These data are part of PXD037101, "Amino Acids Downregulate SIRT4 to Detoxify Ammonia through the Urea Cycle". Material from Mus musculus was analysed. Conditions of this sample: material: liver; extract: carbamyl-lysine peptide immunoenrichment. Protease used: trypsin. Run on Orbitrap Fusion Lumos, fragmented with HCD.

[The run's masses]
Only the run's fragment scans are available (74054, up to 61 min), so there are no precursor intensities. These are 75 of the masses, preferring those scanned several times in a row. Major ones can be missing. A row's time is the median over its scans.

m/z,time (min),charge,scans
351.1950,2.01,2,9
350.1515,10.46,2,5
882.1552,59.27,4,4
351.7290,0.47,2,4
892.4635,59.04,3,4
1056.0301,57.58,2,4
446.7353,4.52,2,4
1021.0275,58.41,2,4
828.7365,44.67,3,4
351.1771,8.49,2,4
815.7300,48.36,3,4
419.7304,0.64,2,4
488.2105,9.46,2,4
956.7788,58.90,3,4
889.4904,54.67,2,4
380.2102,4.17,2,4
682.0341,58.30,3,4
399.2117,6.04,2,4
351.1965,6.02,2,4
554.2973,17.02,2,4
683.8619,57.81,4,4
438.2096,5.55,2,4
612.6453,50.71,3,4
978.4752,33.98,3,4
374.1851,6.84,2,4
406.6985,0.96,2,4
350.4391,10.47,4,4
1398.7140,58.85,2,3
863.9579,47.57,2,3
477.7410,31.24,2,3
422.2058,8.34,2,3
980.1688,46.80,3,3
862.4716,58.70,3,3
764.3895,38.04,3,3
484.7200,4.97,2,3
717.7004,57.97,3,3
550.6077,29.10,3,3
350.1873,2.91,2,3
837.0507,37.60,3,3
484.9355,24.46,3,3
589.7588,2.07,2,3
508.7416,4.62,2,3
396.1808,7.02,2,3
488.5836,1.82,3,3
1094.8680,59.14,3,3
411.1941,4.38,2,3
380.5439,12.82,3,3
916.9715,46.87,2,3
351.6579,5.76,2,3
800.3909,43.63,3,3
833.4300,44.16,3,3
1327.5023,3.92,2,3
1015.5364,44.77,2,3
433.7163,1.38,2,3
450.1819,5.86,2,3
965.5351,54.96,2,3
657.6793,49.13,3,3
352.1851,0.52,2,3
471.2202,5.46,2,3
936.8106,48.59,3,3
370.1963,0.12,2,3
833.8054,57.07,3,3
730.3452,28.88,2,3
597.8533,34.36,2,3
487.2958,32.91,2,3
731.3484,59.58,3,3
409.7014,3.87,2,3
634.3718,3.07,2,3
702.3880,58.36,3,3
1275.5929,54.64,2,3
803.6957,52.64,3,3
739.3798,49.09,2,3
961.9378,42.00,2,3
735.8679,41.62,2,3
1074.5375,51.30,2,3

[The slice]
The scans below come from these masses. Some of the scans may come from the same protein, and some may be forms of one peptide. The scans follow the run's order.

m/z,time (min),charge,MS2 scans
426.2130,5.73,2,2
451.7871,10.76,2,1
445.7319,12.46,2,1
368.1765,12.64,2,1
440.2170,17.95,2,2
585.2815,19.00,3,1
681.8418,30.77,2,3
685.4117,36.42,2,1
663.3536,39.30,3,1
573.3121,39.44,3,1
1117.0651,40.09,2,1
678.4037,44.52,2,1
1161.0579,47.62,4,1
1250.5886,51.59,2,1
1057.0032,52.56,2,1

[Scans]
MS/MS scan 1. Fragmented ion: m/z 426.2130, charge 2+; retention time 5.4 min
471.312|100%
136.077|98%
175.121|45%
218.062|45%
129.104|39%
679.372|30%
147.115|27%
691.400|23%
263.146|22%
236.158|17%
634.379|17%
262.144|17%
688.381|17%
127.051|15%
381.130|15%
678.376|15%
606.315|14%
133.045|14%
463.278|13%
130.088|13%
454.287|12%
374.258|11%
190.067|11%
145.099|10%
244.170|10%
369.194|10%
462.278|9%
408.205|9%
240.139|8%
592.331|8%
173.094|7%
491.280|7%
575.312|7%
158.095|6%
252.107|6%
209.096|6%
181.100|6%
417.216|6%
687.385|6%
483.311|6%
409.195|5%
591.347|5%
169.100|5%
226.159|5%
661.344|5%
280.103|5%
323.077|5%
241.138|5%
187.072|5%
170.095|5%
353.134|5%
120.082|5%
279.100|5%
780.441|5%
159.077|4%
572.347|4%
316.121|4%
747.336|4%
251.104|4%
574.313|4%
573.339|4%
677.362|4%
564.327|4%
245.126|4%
Explained peaks: 175.121 -> y1 +R | 374.258 -> y3 +AK | 471.312 -> y4 +P | 236.158 -> y4++ | 634.379 -> y5 +Y | 691.400 -> y6 +G | 218.062 -> b2 +C[Carbamidomethyl]G | 381.130 -> b3 +Y | 158.095 -> y1-NH3 | 454.287 -> y4-NH3 | 133.045 -> a1 | 190.067 -> a2 | 353.134 -> a3 | 417.216 -> precursor-H2O++ | 169.100 -> internal PA | 136.077 -> immonium Y
Proposed peptides:
1. C[Carbamidomethyl]GYPAKR	0.99

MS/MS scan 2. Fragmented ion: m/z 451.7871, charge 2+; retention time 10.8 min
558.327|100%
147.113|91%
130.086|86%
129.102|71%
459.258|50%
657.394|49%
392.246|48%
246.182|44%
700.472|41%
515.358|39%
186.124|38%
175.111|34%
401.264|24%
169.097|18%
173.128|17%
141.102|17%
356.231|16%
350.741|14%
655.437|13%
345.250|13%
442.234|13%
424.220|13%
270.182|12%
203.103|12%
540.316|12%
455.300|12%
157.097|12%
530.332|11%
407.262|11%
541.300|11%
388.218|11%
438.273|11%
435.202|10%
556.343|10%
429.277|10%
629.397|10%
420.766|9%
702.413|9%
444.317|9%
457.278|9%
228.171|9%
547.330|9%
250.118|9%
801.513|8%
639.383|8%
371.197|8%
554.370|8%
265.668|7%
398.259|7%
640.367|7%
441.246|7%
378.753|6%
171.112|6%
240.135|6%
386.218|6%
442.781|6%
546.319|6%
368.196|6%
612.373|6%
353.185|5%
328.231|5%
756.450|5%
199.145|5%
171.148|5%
Explained peaks: 147.113 -> y1 +K | 246.182 -> y2 +V | 345.250 -> y3 +V | 444.317 -> y4 +V | 515.358 -> y5 +A | 700.472 -> y6 +K[Carbamidomethyl] | 350.741 -> y6++ | 801.513 -> y7 +T | 401.264 -> y7++ | 203.103 -> b2 +TT | 388.218 -> b3 +K[Carbamidomethyl] | 459.258 -> b4 +A | 558.327 -> b5 +V | 657.394 -> b6 +V | 129.102 -> y1-H2O | 130.086 -> y1-NH3 | 228.171 -> y2-H2O | 371.197 -> b3-NH3 | 441.246 -> b4-H2O | 442.234 -> b4-NH3 | 540.316 -> b5-H2O | 541.300 -> b5-NH3 | 639.383 -> b6-H2O | 640.367 -> b6-NH3 | 175.111 -> a2 | 530.332 -> a5 | 629.397 -> a6 | 442.781 -> precursor-H2O++ | 171.112 -> internal AV | 171.148 -> internal VV-CO | 199.145 -> internal VV | 270.182 -> internal AVV | 356.231 -> internal K[Carbamidomethyl]AV | 455.300 -> internal K[Carbamidomethyl]AVV | 457.278 -> internal TK[Carbamidomethyl]AV
Proposed peptides:
1. TTK[Carbamidomethyl]AVVVK	0.90

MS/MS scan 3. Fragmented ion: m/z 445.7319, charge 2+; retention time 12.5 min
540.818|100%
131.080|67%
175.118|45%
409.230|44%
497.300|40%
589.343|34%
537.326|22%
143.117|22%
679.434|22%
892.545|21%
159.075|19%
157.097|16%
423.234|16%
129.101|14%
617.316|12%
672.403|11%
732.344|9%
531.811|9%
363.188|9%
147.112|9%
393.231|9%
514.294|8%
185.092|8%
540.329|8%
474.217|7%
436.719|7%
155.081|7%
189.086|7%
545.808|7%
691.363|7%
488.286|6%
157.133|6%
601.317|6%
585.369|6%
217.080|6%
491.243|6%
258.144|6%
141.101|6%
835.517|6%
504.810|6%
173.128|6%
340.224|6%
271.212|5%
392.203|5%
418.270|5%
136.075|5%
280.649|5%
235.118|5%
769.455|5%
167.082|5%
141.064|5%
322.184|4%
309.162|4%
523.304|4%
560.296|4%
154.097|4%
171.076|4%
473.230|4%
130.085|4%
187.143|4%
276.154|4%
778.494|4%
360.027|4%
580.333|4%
Explained peaks: 147.112 -> y1 +K | 276.154 -> y2 +E | 363.188 -> y3 +S | 491.243 -> y4 +Q | 691.363 -> y6 +SL | 129.101 -> y1-H2O | 130.085 -> y1-NH3 | 258.144 -> y2-H2O | 473.230 -> y4-H2O | 474.217 -> y4-NH3
Proposed peptides:
1. QASLQSEK	0.90

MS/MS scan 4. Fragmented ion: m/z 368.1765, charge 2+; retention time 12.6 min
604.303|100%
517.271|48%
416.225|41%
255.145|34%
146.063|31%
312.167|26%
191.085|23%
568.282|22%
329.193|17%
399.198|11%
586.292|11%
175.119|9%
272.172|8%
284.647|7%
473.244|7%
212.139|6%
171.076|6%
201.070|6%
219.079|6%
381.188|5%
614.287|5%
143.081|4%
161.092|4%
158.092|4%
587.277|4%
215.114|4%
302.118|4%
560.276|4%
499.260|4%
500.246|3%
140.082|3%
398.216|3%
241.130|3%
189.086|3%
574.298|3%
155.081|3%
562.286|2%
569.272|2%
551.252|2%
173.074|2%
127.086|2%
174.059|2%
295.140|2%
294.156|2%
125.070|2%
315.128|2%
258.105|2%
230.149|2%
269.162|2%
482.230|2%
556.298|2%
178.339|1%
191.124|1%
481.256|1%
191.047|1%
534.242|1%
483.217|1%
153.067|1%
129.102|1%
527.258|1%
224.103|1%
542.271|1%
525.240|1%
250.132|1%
Explained peaks: 175.119 -> y1 +R | 272.172 -> y2 +P | 329.193 -> y3 +G | 416.225 -> y4 +S | 517.271 -> y5 +T | 604.303 -> y6 +S | 219.079 -> b2 +MS | 158.092 -> y1-NH3 | 255.145 -> y2-NH3 | 312.167 -> y3-NH3 | 398.216 -> y4-H2O | 399.198 -> y4-NH3 | 499.260 -> y5-H2O | 500.246 -> y5-NH3 | 250.132 -> y5-H2O++ | 586.292 -> y6-H2O | 587.277 -> y6-NH3 | 201.070 -> b2-H2O | 302.118 -> b3-H2O | 191.085 -> a2 | 127.086 -> internal GP-CO | 155.081 -> internal GP | 161.092 -> internal ST-CO | 171.076 -> internal ST-H2O | 189.086 -> internal ST
Proposed peptides:
1. MSTSGPR	0.99

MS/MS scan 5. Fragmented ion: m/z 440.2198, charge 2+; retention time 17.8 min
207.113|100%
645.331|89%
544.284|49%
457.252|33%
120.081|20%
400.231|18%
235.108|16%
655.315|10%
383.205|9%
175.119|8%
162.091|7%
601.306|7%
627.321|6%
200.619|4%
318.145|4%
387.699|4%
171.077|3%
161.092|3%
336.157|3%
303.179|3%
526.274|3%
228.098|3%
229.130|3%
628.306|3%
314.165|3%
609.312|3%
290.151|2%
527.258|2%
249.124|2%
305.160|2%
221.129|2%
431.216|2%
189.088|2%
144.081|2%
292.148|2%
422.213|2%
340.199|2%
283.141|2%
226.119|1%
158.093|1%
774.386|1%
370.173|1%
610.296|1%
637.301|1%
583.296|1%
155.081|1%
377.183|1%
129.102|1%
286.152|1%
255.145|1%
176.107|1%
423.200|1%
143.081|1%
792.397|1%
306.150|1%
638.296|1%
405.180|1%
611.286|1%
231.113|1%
Explained peaks: 175.119 -> y1 +R | 303.179 -> y3 +GA | 400.231 -> y4 +P | 200.619 -> y4++ | 457.252 -> y5 +G | 229.130 -> y5++ | 544.284 -> y6 +S | 645.331 -> y7 +T | 792.397 -> y8 +F | 235.108 -> b2 +SF | 336.157 -> b3 +T | 158.093 -> y1-NH3 | 286.152 -> y3-NH3 | 383.205 -> y4-NH3 | 526.274 -> y6-H2O | 527.258 -> y6-NH3 | 627.321 -> y7-H2O | 628.306 -> y7-NH3 | 314.165 -> y7-H2O++ | 774.386 -> y8-H2O | 387.699 -> y8-H2O++ | 318.145 -> b3-H2O | 405.180 -> b4-H2O | 207.113 -> a2 | 431.216 -> precursor-H2O++ | 155.081 -> internal GP | 161.092 -> internal TS-CO | 171.077 -> internal TS-H2O | 189.088 -> internal TS | 221.129 -> internal FT-CO | 226.119 -> internal PGA | 231.113 -> internal FT-H2O | 249.124 -> internal FT | 283.141 -> internal GPGA | 120.081 -> immonium F
Proposed peptides:
1. SFTSGPGAR	0.99

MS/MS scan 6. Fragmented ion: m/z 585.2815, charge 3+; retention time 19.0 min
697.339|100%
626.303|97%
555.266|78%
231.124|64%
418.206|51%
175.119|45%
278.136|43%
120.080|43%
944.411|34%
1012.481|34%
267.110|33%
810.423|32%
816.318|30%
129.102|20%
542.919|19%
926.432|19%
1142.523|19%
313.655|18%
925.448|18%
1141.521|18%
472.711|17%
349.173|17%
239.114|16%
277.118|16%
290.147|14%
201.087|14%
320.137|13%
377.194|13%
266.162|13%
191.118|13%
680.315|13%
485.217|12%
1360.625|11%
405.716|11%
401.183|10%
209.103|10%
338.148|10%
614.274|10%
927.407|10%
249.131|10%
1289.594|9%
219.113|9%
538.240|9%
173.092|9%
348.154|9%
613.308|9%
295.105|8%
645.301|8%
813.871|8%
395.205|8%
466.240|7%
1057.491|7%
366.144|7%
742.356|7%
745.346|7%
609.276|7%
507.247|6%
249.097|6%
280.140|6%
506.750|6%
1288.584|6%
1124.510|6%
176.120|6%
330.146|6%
Explained peaks: 175.119 -> y1 +R | 290.147 -> y2 +D | 418.206 -> y3 +Q | 555.266 -> y4 +H | 278.136 -> y4++ | 626.303 -> y5 +A | 313.655 -> y5++ | 697.339 -> y6 +A | 349.173 -> y6++ | 810.423 -> y7 +L | 405.716 -> y7++ | 925.448 -> y8 +D | 1012.481 -> y9 +S | 506.750 -> y9++ | 1141.521 -> y10 +E | 1288.584 -> y11 +F | 680.315 -> y12++ +A | 266.162 -> b2 +KH | 395.205 -> b3 +E | 466.240 -> b4 +A | 613.308 -> b5 +F | 742.356 -> b6 +E | 944.411 -> b8 +SD | 472.711 -> b8++ | 1057.491 -> b9 +L | 401.183 -> y3-NH3 | 538.240 -> y4-NH3 | 609.276 -> y5-NH3 | 1124.510 -> y10-NH3 | 249.131 -> b2-NH3 | 377.194 -> b3-H2O | 173.092 -> internal EA-CO | 191.118 -> internal AF-CO | 201.087 -> internal EA | 209.103 -> internal AH | 219.113 -> internal AF | 239.114 -> internal HE-CO | 249.097 -> internal HE-H2O | 267.110 -> internal HE | 277.118 -> internal FE | 280.140 -> internal AAH | 320.137 -> internal HEA-H2O | 330.146 -> internal EAF-H2O | 338.148 -> internal HEA | 348.154 -> internal EAF | 485.217 -> internal HEAF | 120.080 -> immonium F | 176.120 -> y1 isotope | 1142.523 -> y10 isotope
Proposed peptides:
1. KHEAFESDLAAHQDR	0.99

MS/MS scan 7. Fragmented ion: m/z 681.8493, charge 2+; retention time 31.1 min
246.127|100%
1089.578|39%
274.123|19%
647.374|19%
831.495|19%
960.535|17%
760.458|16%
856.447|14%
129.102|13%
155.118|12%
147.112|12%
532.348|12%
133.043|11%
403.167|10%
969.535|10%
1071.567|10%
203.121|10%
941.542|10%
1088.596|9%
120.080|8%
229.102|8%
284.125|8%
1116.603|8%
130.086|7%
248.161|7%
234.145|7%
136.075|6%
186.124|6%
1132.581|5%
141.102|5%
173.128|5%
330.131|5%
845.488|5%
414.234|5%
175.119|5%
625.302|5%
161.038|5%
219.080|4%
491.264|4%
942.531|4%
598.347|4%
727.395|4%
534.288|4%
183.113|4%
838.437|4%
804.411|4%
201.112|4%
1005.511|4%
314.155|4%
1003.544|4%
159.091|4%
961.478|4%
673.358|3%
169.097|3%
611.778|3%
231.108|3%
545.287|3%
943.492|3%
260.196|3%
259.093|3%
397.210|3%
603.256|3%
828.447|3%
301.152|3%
Explained peaks: 147.112 -> y1 +K | 248.161 -> y2 +T | 534.288 -> y5 +QAS | 647.374 -> y6 +I | 760.458 -> y7 +L | 1003.544 -> y9 +NE | 1132.581 -> y10 +E | 129.102 -> y1-H2O | 130.086 -> y1-NH3 | 203.121 -> a2
Proposed peptides:
1. VMENELIQASTK	0.99

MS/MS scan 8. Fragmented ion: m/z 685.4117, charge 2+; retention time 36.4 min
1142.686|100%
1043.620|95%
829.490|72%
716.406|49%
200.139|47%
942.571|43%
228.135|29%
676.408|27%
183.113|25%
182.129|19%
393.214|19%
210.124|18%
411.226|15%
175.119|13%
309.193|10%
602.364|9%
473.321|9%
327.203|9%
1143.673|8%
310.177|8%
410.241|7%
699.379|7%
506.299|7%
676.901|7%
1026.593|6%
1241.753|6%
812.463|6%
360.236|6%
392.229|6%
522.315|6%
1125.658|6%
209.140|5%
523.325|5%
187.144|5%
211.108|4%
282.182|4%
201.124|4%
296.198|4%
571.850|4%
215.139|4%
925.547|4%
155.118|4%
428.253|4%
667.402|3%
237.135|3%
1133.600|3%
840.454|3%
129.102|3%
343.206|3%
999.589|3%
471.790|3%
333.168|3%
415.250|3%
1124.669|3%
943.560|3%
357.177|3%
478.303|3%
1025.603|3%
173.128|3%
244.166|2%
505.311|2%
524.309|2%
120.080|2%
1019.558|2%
Explained peaks: 175.119 -> y1 +R | 360.236 -> y2 +K[Carbamidomethyl] | 473.321 -> y3 +L | 602.364 -> y4 +E | 716.406 -> y5 +N | 829.490 -> y6 +L | 415.250 -> y6++ | 942.571 -> y7 +L | 471.790 -> y7++ | 1043.620 -> y8 +T | 522.315 -> y8++ | 1142.686 -> y9 +V | 571.850 -> y9++ | 1241.753 -> y10 +V | 228.135 -> b2 +QV | 327.203 -> b3 +V | 428.253 -> b4 +T | 343.206 -> y2-NH3 | 699.379 -> y5-NH3 | 812.463 -> y6-NH3 | 925.547 -> y7-NH3 | 1025.603 -> y8-H2O | 1026.593 -> y8-NH3 | 1124.669 -> y9-H2O | 1125.658 -> y9-NH3 | 210.124 -> b2-H2O | 211.108 -> b2-NH3 | 309.193 -> b3-H2O | 310.177 -> b3-NH3 | 410.241 -> b4-H2O | 411.226 -> b4-NH3 | 523.325 -> b5-H2O | 524.309 -> b5-NH3 | 200.139 -> a2 | 676.408 -> precursor-H2O++ | 676.901 -> precursor-NH3++ | 173.128 -> internal VT-CO | 183.113 -> internal VT-H2O | 187.144 -> internal TL-CO | 201.124 -> internal VT | 215.139 -> internal TL | 357.177 -> internal LNE
Proposed peptides:
1. QVVTLLNELK[Carbamidomethyl]R	0.90

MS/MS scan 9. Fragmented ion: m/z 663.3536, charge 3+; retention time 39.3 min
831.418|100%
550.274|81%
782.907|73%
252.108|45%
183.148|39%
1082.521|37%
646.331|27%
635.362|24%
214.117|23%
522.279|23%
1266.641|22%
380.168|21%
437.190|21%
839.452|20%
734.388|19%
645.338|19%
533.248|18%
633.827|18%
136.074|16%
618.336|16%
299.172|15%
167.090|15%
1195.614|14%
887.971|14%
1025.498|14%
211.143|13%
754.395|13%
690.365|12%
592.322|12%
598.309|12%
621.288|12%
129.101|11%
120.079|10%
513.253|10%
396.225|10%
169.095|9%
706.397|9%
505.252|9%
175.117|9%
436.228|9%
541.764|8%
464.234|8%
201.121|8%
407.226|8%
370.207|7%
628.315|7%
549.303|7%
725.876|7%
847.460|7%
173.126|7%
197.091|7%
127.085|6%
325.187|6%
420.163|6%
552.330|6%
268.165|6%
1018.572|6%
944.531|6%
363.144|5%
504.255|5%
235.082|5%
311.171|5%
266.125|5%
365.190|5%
Explained peaks: 175.117 -> y1 +R | 621.288 -> y6 | 831.418 -> y8 +PL | 1025.498 -> y9 +H[Carbamidomethyl] | 513.253 -> y9++ | 1082.521 -> y10 +G | 541.764 -> y10++ | 1195.614 -> y11 +L | 598.309 -> y11++ | 1266.641 -> y12 +A | 633.827 -> y12++ | 690.365 -> y13++ +I | 725.876 -> y14++ +A | 754.395 -> y15++ +G | 782.907 -> y16++ +G | 839.452 -> y17++ +L | 887.971 -> y18++ +P | 592.322 -> y18+++ | 214.117 -> b2 +VN | 311.171 -> b3 +P | 504.255 -> y9-H2O++ | 533.248 -> y10-NH3++ | 197.091 -> b2-NH3 | 407.226 -> b4-NH3 | 211.143 -> internal PL | 252.108 -> internal GH[Carbamidomethyl] | 268.165 -> internal PLG | 299.172 -> internal LGGA | 325.187 -> internal NPL | 396.225 -> internal PLGGA | 436.228 -> internal ALGH[Carbamidomethyl]
Proposed peptides:
1. VNPLGGAIALGH[Carbamidomethyl]PLGC[Carbamidomethyl]TGAR	0.90

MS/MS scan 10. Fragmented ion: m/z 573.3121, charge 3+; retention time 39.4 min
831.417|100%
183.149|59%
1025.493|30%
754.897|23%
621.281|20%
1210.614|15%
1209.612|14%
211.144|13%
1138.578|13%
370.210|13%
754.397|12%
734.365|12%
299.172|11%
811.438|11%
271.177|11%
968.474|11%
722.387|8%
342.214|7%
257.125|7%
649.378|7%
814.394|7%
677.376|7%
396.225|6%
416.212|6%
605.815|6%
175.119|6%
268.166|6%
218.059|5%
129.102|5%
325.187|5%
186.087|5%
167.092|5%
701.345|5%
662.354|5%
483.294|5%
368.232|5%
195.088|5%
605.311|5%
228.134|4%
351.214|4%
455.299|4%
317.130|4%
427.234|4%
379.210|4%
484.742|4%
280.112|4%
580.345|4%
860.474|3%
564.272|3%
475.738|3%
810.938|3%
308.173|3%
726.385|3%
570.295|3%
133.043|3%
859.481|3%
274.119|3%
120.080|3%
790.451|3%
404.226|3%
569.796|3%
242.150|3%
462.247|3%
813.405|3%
Relative to scan 9, this peptide measures about 270.12 Da lighter. The peaks in common include scan 9's y1, y6 and y8.
Explained peaks: 175.119 -> y1 +R | 404.226 -> y4 +TGA | 621.281 -> y6 +GC[Carbamidomethyl] | 734.365 -> y7 +L | 831.417 -> y8 +P | 416.212 -> y8++ | 968.474 -> y9 +H | 484.742 -> y9++ | 1025.493 -> y10 +G | 1138.578 -> y11 +L | 569.796 -> y11++ | 1209.612 -> y12 +A | 605.311 -> y12++ | 754.397 -> y16++ | 810.938 -> y17++ +L | 211.144 -> b2 +PL | 268.166 -> b3 +G | 325.187 -> b4 +G | 396.225 -> b5 +A | 580.345 -> b7 +IA | 274.119 -> y5-NH3++ | 813.405 -> y8-H2O | 814.394 -> y8-NH3 | 475.738 -> y9-H2O++ | 183.149 -> a2 | 368.232 -> a5 | 167.092 -> internal GH-CO | 186.087 -> internal GGA | 195.088 -> internal GH | 218.059 -> internal GC[Carbamidomethyl] | 228.134 -> internal LGG | 242.150 -> internal GAI | 299.172 -> internal LGGA | 308.173 -> internal LGH | 379.210 -> internal ALGH | 133.043 -> immonium C(cam) | 570.295 -> y11++ isotope | 605.815 -> y12++ isotope | 1210.614 -> y12 isotope
Proposed peptides:
1. PLGGAIALGHPLGC[Carbamidomethyl]TGAR	0.99

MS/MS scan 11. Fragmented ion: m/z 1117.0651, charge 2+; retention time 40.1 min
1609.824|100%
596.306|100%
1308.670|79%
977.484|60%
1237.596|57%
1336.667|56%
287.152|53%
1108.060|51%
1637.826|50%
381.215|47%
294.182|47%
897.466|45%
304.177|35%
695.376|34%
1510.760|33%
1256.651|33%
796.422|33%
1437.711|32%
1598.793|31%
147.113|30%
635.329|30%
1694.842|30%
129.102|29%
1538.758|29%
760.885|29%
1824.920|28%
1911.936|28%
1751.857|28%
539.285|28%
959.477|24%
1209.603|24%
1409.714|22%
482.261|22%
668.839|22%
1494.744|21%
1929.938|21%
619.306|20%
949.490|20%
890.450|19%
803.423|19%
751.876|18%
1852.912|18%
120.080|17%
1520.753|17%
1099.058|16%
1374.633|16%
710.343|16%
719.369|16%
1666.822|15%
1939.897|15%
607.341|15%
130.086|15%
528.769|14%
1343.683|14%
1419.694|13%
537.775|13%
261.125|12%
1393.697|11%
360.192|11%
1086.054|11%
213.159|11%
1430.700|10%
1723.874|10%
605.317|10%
Explained peaks: 147.113 -> y1 +K | 294.182 -> y2 +F | 381.215 -> y3 +S | 482.261 -> y4 +T | 539.285 -> y5 +G | 596.306 -> y6 +G | 695.376 -> y7 +V | 796.422 -> y8 +T | 897.466 -> y9 +T | 1256.651 -> y12 +PYV | 1343.683 -> y13 +S | 1430.700 -> y14 +S | 1598.793 -> y16 +PA | 1929.938 -> y19 +PSF | 304.177 -> b2 +FR | 635.329 -> b5 +PSF | 803.423 -> b7 +PA | 890.450 -> b8 +S | 977.484 -> b9 +S | 537.775 -> b10++ +P | 1237.596 -> b11 +Y | 619.306 -> b11++ | 1336.667 -> b12 +V | 668.839 -> b12++ | 1437.711 -> b13 +T | 719.369 -> b13++ | 1538.758 -> b14 +T | 1637.826 -> b15 +V | 1694.842 -> b16 +G | 1751.857 -> b17 +G | 1852.912 -> b18 +T | 129.102 -> y1-H2O | 130.086 -> y1-NH3 | 1911.936 -> y19-H2O | 287.152 -> b2-NH3 | 959.477 -> b9-H2O | 528.769 -> b10-H2O++ | 1419.694 -> b13-H2O | 710.343 -> b13-H2O++ | 1520.753 -> b14-H2O | 760.885 -> b14-H2O++ | 949.490 -> a9 | 1209.603 -> a11 | 1308.670 -> a12 | 1409.714 -> a13 | 1510.760 -> a14 | 1723.874 -> a17 | 1824.920 -> a18 | 1108.060 -> precursor-H2O++ | 261.125 -> internal PY | 360.192 -> internal PYV | 120.080 -> immonium F
Proposed peptides:
1. FRPSFPASSPYVTTVGGTSFK	0.99

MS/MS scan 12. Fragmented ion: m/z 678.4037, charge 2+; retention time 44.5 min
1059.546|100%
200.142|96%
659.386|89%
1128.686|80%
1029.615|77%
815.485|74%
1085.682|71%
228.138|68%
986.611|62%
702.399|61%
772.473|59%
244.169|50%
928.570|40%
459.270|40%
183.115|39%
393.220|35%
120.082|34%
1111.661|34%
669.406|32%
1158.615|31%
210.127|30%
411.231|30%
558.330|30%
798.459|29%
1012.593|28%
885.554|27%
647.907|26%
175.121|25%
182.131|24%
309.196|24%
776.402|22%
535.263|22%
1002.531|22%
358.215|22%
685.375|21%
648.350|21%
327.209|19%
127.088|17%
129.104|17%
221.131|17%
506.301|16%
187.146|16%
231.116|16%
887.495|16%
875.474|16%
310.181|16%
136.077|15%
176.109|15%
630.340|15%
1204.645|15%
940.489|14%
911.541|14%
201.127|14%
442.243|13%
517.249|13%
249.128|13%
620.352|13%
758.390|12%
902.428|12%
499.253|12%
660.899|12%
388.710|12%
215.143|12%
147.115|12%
Compared with scan 8, the neutral mass is about 14.02 Da lighter. Recurring here: scan 8's b2, b3 and y1. Moved by the same mass: that scan's y5 to 702.399, y6 to 815.485, y7 to 928.570, y8 to 1029.615, y9 to 1128.686.
Explained peaks: 175.121 -> y1 +R | 702.399 -> y5 | 815.485 -> y6 +L | 928.570 -> y7 +L | 1029.615 -> y8 +T | 1128.686 -> y9 +V | 228.138 -> b2 +QV | 327.209 -> b3 +V | 685.375 -> y5-NH3 | 798.459 -> y6-NH3 | 911.541 -> y7-NH3 | 1012.593 -> y8-NH3 | 506.301 -> y8-H2O++ | 1111.661 -> y9-NH3 | 210.127 -> b2-H2O | 309.196 -> b3-H2O | 310.181 -> b3-NH3 | 411.231 -> b4-NH3 | 200.142 -> a2 | 669.406 -> precursor-H2O++ | 183.115 -> internal VT-H2O | 187.146 -> internal TL-CO | 201.127 -> internal VT | 215.143 -> internal TL
Proposed peptides:
1. QVVTLLNELK[Carbamyl]R	0.85

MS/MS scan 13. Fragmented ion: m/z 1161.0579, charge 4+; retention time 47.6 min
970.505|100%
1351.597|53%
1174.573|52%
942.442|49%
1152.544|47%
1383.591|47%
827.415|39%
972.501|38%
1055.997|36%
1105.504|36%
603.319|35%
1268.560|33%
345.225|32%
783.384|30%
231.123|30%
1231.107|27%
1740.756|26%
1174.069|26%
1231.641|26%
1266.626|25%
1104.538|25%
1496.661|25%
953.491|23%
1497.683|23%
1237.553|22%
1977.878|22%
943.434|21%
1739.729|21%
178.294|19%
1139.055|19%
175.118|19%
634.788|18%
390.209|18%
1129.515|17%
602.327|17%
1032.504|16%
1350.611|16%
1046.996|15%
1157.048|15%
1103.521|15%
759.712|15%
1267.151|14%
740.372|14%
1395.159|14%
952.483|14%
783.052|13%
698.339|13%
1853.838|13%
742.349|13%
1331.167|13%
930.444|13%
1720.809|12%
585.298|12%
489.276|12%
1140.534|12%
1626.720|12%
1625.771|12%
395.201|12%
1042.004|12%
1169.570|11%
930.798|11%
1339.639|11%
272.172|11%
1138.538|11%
Compared with scan 6, this peptide measures about 2887.38 Da heavier. Shared peaks include scan 6's b3, b6 and y1.
Explained peaks: 175.118 -> y1 +R | 390.209 -> y3 +NT | 489.276 -> y4 +V | 603.319 -> y5 +N | 740.372 -> y6 +H | 827.415 -> y7 +S | 942.442 -> y8 +D | 1105.504 -> y9 +Y | 1268.560 -> y10 +Y | 634.788 -> y10++ | 1383.591 -> y11 +D | 1496.661 -> y12 +L | 1739.729 -> y14 +NE | 1339.639 -> y23++ | 395.201 -> b3 +KHE | 742.349 -> b6 +AFE | 1046.996 -> b18++ | 698.339 -> b18+++ | 1103.521 -> b19++ +I | 1139.055 -> b20++ +A | 759.712 -> b20+++ | 1174.573 -> b21++ +A | 783.384 -> b21+++ | 1231.107 -> b22++ +I | 1266.626 -> b23++ +A | 1395.159 -> b25++ +QE | 930.444 -> b25+++ | 1138.538 -> y19-H2O++ | 1174.069 -> y20-H2O++
Proposed peptides:
1. KHEAFESDLAAHQDRVEQ[Deamidated]IAAIAQELNELDYYDSHNVNTR	0.75
2. KHEAFESDLAAHQ[Deamidated]DRVEQIAAIAQELNELDYYDSHNVNTR	0.10

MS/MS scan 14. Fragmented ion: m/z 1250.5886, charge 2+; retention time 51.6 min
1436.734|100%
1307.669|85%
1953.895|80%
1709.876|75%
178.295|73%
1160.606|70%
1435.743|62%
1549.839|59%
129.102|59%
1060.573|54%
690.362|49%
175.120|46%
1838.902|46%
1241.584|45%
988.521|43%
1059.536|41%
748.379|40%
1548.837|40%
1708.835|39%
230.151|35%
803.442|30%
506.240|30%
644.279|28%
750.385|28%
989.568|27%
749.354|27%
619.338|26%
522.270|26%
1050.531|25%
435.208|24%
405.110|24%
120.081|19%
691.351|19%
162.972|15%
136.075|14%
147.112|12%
Explained peaks: 175.120 -> y1 +R | 435.208 -> y3 +ME | 506.240 -> y4 +A | 690.362 -> y6 +AL | 803.442 -> y7 +L | 988.521 -> y9 +NA | 1160.606 -> y11 +TA | 1307.669 -> y12 +F | 1435.743 -> y13 +Q | 1548.837 -> y14 +L | 1708.835 -> y15 +C[Carbamidomethyl] | 644.279 -> b6-H2O | 1241.584 -> precursor-NH3++ | 230.151 -> internal TK | 405.110 -> internal DEC[Carbamidomethyl] | 120.081 -> immonium F | 1549.839 -> y14 isotope
Proposed peptides:
1. EGMTKDEC[Carbamidomethyl]LQFTANALALAMER at M+1	0.98

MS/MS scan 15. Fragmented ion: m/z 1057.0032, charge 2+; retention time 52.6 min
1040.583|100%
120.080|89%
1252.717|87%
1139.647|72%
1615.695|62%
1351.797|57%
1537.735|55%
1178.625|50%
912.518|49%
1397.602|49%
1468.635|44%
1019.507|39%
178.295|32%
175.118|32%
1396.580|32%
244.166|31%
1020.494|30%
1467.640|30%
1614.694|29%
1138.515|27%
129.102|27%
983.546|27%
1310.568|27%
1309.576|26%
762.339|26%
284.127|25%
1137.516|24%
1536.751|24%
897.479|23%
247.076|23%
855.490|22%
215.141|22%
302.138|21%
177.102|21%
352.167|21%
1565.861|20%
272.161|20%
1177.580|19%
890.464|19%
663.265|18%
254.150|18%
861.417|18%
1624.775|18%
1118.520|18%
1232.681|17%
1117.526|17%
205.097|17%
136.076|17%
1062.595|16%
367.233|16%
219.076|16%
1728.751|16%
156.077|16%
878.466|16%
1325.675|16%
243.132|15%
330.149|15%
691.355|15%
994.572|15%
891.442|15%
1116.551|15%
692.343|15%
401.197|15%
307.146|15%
Explained peaks: none made
Proposed peptides: no reliable match

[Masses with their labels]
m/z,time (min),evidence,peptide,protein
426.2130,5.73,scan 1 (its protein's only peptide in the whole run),C[Carbamidomethyl]GYPAKR,Rpl37 (rests on one peptide)
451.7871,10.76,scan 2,TTK[Carbamidomethyl]AVVVK,Krt8 (or a close relative)
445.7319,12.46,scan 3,QASLQSEK,Mia2
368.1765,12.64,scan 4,MSTSGPR,Krt8 (or a close relative)
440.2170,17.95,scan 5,SFTSGPGAR,Krt8 (or a close relative)
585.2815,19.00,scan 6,KHEAFESDLAAHQDR,Actn4 (or a close relative)
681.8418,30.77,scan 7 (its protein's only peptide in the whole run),VMENELIQASTK,TCAIM (rests on one peptide)
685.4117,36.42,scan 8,QVVTLLNELK[Carbamidomethyl]R,Acaa1b (or a close relative)
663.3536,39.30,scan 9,VNPLGGAIALGH[Carbamidomethyl]PLGC[Carbamidomethyl]TGAR,Acaa1b (or a close relative)
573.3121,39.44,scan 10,PLGGAIALGHPLGC[Carbamidomethyl]TGAR,Acaa1b (or a close relative)
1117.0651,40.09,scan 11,FRPSFPASSPYVTTVGGTSFK,Tpp1
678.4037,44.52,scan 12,QVVTLLNELK[Carbamyl]R,Acaa1b (or a close relative)
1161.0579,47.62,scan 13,KHEAFESDLAAHQDRVEQ[Deamidated]IAAIAQELNELDYYDSHNVNTR (site uncertain),Actn4
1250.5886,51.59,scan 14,EGMTKDEC[Carbamidomethyl]LQFTANALALAMER at M+1,Psmb6
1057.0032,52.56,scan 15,unknown,-

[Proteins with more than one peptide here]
- Scans 2, 4 and 5: 3 peptides of Keratin, type II cytoskeletal 8 (Krt8, P11679). These scans cover residues 12-18, 24-32 and 464-471 of its 490 residues.
- Scans 6 and 13: 2 peptides of Alpha-actinin-4 (Actn4, P57780). These scans cover residues 456-495 of its 912 residues. 1 of the peptides could also come from a close relative.
- Scans 8, 9, 10 and 12: 3 peptides of 3-ketoacyl-CoA thiolase B, peroxisomal (Acaa1b, Q8VCH0). These scans cover residues 366-396 of its 424 residues. Each could also come from a close relative.